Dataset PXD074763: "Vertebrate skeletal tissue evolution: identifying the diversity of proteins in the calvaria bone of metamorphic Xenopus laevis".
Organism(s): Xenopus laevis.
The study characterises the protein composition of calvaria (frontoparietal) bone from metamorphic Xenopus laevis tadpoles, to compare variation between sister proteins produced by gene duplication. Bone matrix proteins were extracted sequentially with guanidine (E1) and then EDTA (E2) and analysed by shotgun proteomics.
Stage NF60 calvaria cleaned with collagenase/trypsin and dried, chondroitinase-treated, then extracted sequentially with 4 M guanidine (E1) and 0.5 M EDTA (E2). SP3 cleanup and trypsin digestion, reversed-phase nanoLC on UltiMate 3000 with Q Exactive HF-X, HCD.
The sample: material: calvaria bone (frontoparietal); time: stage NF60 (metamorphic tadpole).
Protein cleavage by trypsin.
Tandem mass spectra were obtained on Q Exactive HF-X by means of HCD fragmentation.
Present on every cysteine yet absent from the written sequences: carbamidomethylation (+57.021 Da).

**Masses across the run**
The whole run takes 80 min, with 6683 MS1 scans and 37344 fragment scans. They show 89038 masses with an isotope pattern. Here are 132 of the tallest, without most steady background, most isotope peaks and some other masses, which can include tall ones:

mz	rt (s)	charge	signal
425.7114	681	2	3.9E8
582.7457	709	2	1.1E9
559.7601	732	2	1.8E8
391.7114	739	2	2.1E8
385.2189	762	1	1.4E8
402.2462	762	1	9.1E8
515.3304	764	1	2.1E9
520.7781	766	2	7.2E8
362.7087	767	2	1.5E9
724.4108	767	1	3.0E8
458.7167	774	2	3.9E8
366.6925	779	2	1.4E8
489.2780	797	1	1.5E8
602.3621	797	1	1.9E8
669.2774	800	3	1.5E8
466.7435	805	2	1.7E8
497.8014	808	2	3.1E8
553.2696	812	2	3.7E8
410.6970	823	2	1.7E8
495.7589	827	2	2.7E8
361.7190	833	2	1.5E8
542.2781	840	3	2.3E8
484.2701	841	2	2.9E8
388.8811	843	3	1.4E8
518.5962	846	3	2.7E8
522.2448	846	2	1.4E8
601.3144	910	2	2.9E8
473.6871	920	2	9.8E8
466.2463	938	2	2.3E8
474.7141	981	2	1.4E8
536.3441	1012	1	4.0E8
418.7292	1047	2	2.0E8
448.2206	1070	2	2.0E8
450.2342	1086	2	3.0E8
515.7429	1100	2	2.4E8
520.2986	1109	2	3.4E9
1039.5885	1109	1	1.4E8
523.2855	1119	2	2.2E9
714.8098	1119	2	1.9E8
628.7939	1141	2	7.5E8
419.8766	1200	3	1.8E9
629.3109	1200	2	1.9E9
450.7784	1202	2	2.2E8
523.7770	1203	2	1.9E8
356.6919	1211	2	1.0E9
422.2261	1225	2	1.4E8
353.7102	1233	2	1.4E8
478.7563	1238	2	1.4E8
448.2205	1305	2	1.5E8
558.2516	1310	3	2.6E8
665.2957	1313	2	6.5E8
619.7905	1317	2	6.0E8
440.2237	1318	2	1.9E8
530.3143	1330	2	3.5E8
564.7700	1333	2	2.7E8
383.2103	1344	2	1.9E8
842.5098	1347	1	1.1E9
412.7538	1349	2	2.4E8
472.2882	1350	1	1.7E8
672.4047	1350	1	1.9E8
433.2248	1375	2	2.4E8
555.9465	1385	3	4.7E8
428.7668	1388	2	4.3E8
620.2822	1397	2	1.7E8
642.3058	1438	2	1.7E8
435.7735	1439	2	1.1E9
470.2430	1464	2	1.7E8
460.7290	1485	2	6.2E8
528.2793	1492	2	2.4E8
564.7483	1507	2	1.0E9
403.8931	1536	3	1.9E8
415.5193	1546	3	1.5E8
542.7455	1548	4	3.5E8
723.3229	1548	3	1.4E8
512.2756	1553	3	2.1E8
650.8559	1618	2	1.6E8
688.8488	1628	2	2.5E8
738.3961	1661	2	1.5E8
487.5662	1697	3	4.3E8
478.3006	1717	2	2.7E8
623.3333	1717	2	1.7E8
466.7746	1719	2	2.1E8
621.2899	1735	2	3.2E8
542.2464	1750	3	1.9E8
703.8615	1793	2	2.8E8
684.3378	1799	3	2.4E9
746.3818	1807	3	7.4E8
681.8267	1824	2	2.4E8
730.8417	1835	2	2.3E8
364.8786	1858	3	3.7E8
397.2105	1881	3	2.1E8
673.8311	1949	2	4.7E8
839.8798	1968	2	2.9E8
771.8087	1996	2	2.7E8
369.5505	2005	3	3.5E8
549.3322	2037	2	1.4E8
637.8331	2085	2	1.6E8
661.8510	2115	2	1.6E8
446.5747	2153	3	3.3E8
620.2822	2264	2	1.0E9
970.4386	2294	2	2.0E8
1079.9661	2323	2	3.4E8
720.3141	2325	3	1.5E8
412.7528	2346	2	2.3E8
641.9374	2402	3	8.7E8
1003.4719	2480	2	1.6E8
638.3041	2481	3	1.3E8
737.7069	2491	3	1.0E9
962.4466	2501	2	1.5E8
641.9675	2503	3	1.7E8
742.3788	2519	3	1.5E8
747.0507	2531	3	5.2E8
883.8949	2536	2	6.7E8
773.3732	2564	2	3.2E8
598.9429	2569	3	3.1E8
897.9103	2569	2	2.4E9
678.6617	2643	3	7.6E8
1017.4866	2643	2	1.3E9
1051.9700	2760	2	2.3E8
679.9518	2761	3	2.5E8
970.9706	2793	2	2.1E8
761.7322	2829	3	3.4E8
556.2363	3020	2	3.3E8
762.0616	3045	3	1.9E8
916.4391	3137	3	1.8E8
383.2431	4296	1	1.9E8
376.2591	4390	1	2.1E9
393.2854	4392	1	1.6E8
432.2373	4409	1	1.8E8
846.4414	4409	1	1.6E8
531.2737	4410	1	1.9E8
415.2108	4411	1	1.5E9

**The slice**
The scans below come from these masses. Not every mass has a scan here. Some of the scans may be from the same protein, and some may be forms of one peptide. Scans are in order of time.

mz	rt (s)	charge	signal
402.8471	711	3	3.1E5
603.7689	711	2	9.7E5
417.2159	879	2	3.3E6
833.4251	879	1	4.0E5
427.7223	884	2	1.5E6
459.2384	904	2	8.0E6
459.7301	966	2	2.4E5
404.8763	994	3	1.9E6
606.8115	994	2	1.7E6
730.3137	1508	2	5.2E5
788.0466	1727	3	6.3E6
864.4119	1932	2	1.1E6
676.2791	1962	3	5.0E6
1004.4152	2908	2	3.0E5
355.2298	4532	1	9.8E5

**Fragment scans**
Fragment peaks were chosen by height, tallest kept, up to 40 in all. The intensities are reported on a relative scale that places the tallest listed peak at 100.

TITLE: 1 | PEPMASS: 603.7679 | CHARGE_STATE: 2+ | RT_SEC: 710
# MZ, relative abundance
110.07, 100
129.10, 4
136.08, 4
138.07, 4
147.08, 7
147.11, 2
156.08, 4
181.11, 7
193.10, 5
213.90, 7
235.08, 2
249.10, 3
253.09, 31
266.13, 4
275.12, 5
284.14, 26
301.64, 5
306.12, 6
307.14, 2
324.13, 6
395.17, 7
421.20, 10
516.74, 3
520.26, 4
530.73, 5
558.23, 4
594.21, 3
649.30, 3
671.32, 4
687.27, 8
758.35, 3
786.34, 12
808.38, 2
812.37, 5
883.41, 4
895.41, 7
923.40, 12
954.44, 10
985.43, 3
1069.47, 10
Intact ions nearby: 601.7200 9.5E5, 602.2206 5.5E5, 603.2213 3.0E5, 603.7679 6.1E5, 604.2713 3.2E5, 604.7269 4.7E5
Ranked matches:
1) HDAAYEVHHQ, probability 99%
Source protein: Amyloid-beta A4 protein (XELAEV_18014267mg, A0A974HV50)
Assignments: Imm-H 110.07, Imm-Y 136.08, y1 147.08, b2-H2O 235.08, b2 253.09, y2-H2O 266.13, internal HH 275.12, y2 284.14, b3-H2O 306.12, b3 324.13, b4 395.17, y3 421.20, y4 520.26, b9 2+ 530.73, b5 558.23, y5 649.30, b6 687.27, a7 758.35, b7 786.34, y6 812.37, y7 883.41, a8 895.41, b8 923.40, y8 954.44, y9 1069.47

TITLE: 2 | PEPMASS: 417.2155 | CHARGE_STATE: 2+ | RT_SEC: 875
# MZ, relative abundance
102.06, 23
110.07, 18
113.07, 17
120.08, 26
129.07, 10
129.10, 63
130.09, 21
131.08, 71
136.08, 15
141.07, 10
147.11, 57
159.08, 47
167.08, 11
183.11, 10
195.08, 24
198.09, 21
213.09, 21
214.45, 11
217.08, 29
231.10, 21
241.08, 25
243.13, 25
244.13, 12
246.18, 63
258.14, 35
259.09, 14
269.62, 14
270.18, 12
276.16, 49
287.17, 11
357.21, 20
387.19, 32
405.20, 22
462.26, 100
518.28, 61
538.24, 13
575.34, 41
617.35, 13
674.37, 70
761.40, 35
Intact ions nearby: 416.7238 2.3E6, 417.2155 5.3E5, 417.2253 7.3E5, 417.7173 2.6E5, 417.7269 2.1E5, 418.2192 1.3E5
Ranked matches:
1) EEISEVK, probability 85%
Source protein: Amyloid-beta A4 protein (XELAEV_18014267mg, A0A974HV50)
Assignments: a1 102.06, y1-H2O 129.10, y1-NH3 130.09, y1 147.11, a2 231.10, b2-H2O 241.08, y2 246.18, b2 259.09, y3-H2O 357.21, y4 462.26, y5 575.34

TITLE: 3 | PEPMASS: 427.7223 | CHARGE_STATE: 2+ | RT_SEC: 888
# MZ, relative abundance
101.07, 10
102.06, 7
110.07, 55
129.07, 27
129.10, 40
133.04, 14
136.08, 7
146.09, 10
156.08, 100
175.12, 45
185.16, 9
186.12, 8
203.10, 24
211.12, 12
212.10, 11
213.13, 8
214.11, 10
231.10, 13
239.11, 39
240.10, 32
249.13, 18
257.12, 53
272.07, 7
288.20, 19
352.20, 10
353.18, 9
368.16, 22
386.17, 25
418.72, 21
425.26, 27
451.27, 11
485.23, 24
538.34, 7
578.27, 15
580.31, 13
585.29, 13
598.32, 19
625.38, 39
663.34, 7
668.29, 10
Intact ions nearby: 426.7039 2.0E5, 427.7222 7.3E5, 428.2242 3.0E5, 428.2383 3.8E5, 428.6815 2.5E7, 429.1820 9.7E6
Ranked matches:
1) QQLVETH, probability 99%
Source protein: Amyloid-beta A4 protein (XELAEV_18014267mg, A0A974HV50)
Assignments: a1 101.07, Imm-E 102.06, Imm-H 110.07, y1 156.08, internal ET-CO 203.10, internal ET 231.10, b2-H2O 239.11, b2-NH3 240.10, b2 257.12, b3-H2O 352.20, b3-NH3 353.18, y3-H2O 368.16, y3 386.17, parent-H2O 2+ 418.72, b4-H2O 451.27, y4 485.23, b5-H2O 580.31, b5 598.32

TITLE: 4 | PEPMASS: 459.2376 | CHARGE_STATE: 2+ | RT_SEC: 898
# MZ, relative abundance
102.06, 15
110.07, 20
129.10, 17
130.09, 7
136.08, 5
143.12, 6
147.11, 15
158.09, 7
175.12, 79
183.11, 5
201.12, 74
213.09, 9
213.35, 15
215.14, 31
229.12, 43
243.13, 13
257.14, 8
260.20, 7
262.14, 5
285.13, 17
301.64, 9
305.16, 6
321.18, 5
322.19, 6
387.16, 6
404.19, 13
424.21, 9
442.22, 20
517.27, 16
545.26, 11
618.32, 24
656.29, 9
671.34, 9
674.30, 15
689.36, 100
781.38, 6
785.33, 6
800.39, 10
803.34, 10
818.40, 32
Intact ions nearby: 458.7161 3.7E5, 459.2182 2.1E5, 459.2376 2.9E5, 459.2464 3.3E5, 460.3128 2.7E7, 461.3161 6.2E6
Ranked matches:
1) VEATLNDR, probability 99%
Source protein: Amyloid-beta A4 protein (XELAEV_18014267mg, A0A974HV50)
Assignments: Imm-E 102.06, y1-NH3 158.09, y1 175.12, a2 201.12, internal TL 215.14, b2 229.12, y3-NH3 387.16, y3 404.19, y4 517.27, y5 618.32, y6-H2O 671.34, y6 689.36, y7-H2O 800.39, y7 818.40

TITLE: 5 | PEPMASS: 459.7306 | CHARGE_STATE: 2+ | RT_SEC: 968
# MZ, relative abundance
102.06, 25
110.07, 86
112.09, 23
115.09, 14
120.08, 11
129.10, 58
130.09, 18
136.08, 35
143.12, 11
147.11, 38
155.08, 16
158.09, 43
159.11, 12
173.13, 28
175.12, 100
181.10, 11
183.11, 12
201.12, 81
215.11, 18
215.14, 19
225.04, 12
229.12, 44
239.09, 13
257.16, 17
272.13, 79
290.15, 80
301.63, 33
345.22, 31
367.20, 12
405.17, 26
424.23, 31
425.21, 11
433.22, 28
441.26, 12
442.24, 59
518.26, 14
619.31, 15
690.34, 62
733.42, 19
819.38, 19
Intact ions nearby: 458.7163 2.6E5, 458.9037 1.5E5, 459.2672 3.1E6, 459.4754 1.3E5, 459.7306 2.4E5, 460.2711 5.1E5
Relative to scan 4, this peptide measures about 0.99 Da heavier. Shared peaks include that scan's b2 and y1. Moved by the same mass: that scan's y3 to 405.17, y4 to 518.26, y5 to 619.31, y6 to 690.34, y7 to 819.38.
Ranked matches:
1) VEATLN[Deamidated]DR, probability 99%
Source protein: Amyloid-beta A4 protein (XELAEV_18014267mg, A0A974HV50)
Assignments: Imm-E 102.06, Imm-R-NH3 112.09, y1-NH3 158.09, y1 175.12, a2 201.12, internal TL 215.14, b2 229.12, y2-H2O 272.13, y2 290.15, y3 405.17, y4 518.26, y5 619.31, y6 690.34, y7 819.38

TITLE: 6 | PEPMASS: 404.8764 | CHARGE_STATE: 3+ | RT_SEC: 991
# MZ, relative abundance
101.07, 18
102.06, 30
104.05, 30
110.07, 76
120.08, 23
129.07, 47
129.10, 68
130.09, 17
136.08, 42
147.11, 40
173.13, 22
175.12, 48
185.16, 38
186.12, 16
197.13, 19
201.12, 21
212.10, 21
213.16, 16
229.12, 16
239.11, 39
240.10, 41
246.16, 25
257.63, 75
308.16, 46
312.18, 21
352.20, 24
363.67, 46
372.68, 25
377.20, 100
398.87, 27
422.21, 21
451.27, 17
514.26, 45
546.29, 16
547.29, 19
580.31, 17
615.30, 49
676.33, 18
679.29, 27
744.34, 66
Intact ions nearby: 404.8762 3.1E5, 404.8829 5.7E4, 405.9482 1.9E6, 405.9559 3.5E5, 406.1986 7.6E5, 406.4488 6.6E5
Ranked matches:
1) QQLVETHMAR, probability 99%
Source protein: Amyloid-beta A4 protein (XELAEV_18014267mg, A0A974HV50)
Assignments: a1 101.07, Imm-E 102.06, Imm-M 104.05, Imm-H 110.07, y1 175.12, internal LV-CO 185.16, internal VE-CO 201.12, internal LV 213.16, internal VE 229.12, b2-H2O 239.11, b2-NH3 240.10, y2 246.16, y4 2+ 257.63, y5 2+ 308.16, b3-H2O 352.20, y6-H2O 2+ 363.67, y6 2+ 372.68, y3 377.20, parent-H2O 3+ 398.87, y7 2+ 422.21, b4-H2O 451.27, y4 514.26, b5-H2O 580.31, y5 615.30, y6 744.34

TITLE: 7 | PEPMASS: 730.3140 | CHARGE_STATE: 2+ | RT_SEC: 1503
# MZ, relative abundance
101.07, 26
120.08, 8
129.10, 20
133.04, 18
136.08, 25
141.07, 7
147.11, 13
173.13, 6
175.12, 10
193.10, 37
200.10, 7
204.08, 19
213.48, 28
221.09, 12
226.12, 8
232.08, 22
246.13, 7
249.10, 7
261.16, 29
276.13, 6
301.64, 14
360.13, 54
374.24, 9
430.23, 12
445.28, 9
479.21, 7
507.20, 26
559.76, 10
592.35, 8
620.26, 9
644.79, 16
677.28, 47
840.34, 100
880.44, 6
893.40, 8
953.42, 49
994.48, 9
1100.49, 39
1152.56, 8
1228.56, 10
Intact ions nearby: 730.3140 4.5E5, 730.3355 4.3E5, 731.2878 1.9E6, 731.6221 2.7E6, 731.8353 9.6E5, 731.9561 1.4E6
Ranked matches:
1) CAQFIYGGCGGNR, probability 99%
Source protein: Amyloid-beta A4 protein (XELAEV_18014267mg, A0A974HV50)
Assignments: Imm-Q 101.07, Imm-F 120.08, a1 133.04, Imm-Y 136.08, y1 175.12, internal AQ 200.10, a2 204.08, b2 232.08, internal QF 276.13, b3 360.13, a4 479.21, b4 507.20, y6 620.26, y7 677.28, y8 840.34, y9 953.42, y10 1100.49, y11 1228.56
Apparently also in the isolation window: GYSGTNCQFAINK (2+), giving y1 147.11, b2 221.09, y2 261.16, y3 374.24, y4 445.28, y5 592.35, y7 880.44, y8 994.48

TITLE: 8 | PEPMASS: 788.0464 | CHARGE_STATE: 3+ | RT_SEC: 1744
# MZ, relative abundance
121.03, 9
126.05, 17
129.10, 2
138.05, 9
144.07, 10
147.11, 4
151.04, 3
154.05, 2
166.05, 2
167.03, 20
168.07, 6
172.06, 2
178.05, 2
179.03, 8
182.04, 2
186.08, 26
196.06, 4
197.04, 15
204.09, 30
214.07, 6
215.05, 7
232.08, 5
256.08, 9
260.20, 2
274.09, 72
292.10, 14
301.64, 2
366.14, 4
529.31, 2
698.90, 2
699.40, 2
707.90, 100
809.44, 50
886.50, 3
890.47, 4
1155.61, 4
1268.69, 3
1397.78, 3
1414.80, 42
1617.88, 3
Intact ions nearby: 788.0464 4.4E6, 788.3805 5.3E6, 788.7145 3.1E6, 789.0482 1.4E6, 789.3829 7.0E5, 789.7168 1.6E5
Ranked matches: unidentified

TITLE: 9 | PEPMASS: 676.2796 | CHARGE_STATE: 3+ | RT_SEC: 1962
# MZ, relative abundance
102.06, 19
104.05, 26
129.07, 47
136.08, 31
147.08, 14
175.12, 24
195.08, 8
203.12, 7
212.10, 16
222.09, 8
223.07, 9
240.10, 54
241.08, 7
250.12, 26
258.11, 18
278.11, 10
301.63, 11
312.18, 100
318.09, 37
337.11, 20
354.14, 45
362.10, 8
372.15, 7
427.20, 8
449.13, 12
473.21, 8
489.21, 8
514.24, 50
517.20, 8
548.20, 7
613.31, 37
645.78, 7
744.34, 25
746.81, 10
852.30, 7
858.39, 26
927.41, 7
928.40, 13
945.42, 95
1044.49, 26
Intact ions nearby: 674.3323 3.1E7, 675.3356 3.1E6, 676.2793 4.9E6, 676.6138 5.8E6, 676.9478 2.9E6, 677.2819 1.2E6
Ranked matches:
1) EQNYSDDMVSNMVSDHR, probability 99%
Source protein: Amyloid-beta A4 protein (XELAEV_18014267mg, A0A974HV50)
Assignments: a1 102.06, Imm-M 104.05, Imm-Y 136.08, y1 175.12, b2-H2O 240.10, b2-NH3 241.08, internal NY-CO 250.12, b2 258.11, internal NY 278.11, y2 312.18, internal SDD 318.09, b3-H2O 354.14, internal DDM 362.10, b3 372.15, y3 427.20, internal SDDM 449.13, y8 2+ 473.21, y4 514.24, b4-H2O 517.20, y5 613.31, y11 2+ 645.78, y6 744.34, y13 2+ 746.81, b7 852.30, y7 858.39, y8-H2O 927.41, y8-NH3 928.40, y8 945.42, y9 1044.49

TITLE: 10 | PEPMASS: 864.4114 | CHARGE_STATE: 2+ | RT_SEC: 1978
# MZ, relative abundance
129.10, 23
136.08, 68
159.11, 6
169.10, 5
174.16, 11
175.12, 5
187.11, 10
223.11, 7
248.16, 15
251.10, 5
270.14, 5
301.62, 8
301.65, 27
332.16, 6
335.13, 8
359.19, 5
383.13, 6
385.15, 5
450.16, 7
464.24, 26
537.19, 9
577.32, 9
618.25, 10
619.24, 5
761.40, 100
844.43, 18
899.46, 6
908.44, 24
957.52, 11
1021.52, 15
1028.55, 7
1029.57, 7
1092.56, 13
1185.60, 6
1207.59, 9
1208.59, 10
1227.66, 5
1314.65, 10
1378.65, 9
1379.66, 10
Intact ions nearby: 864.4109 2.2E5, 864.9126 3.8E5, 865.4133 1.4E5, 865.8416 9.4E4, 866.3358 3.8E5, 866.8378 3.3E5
Ranked matches:
1) VSYGNDALM[Oxidation]PSLSETK, probability 99%
Source protein: Amyloid-beta A4 protein (XELAEV_18014267mg, A0A974HV50)
Assignments: y1-H2O 129.10, Imm-Y 136.08, a2 159.11, b2-H2O 169.10, b2 187.11, internal SY-CO 223.11, y2 248.16, internal SY 251.10, b3-H2O 332.16, internal YGN 335.13, y3-H2O 359.19, internal YGND 450.16, y4 464.24, y5 577.32, b6-H2O 618.25, b6-NH3 619.24, y7 761.40, y8-CH4SO 844.43, y8 908.44, y9-CH4SO 957.52, y9 1021.52, y10 1092.56, y11 1207.59, y11 isotope 1208.59, y13-CH4SO 1314.65, y13 1378.65, y13 isotope 1379.66

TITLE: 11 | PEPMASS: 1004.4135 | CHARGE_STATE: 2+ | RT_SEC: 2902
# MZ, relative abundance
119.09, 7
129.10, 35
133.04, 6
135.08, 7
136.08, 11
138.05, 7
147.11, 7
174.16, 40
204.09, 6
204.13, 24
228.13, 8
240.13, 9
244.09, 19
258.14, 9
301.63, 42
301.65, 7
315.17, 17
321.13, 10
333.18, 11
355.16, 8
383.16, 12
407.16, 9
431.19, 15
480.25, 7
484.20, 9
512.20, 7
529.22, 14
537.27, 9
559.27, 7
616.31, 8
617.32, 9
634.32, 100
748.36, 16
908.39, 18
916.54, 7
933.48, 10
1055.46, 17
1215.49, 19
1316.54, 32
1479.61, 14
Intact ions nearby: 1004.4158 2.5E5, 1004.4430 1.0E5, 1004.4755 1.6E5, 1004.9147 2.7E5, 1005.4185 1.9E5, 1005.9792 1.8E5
Ranked matches:
1) DGINEYTCFCNPGFEGK, probability 99%
Source protein: coagulation factor Xa (f10.L, Q6PAG2)
Assignments: y1-H2O 129.10, Imm-C(cam) 133.04, Imm-Y 136.08, y1 147.11, y2 204.13, internal IN 228.13, internal NE 244.09, a3 258.14, y3-H2O 315.17, y3 333.18, b4-NH3 383.16, internal NEY 407.16, internal PGFE 431.19, y4 480.25, b5-NH3 512.20, b5 529.22, y5 537.27, y6-H2O 616.31, y6 634.32, y7 748.36, y8 908.39, y9 1055.46, y10 1215.49, y11 1316.54, y12 1479.61

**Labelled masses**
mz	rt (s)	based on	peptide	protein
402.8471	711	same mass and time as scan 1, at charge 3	HDAAYEVHHQ	Amyloid-beta A4 protein (A0A974HV50)
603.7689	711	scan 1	HDAAYEVHHQ	Amyloid-beta A4 protein (A0A974HV50)
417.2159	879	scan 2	EEISEVK	Amyloid-beta A4 protein (A0A974HV50)
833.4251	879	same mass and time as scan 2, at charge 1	EEISEVK	Amyloid-beta A4 protein (A0A974HV50)
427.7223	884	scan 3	QQLVETH	Amyloid-beta A4 protein (A0A974HV50)
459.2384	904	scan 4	VEATLNDR	Amyloid-beta A4 protein (A0A974HV50)
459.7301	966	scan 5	VEATLN[Deamidated]DR	Amyloid-beta A4 protein (A0A974HV50)
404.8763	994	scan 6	QQLVETHMAR	Amyloid-beta A4 protein (A0A974HV50)
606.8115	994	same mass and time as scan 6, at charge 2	QQLVETHMAR	Amyloid-beta A4 protein (A0A974HV50)
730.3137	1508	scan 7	CAQFIYGGCGGNR	Amyloid-beta A4 protein (A0A974HV50)
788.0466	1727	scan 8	no label	-
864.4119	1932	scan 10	VSYGNDALM[Oxidation]PSLSETK	Amyloid-beta A4 protein (A0A974HV50)
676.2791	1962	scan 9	EQNYSDDMVSNMVSDHR	Amyloid-beta A4 protein (A0A974HV50)
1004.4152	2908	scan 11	DGINEYTCFCNPGFEGK	f10.L
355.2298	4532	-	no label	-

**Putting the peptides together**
- Scans 1, 2, 3, 4, 5, 6, 7, 9 and 10: 8 peptides of Amyloid-beta A4 protein (XELAEV_18014267mg, A0A974HV50). These scans cover residues 315-327, 432-449, 550-582, 645-651 and 658-667 of its 751 residues.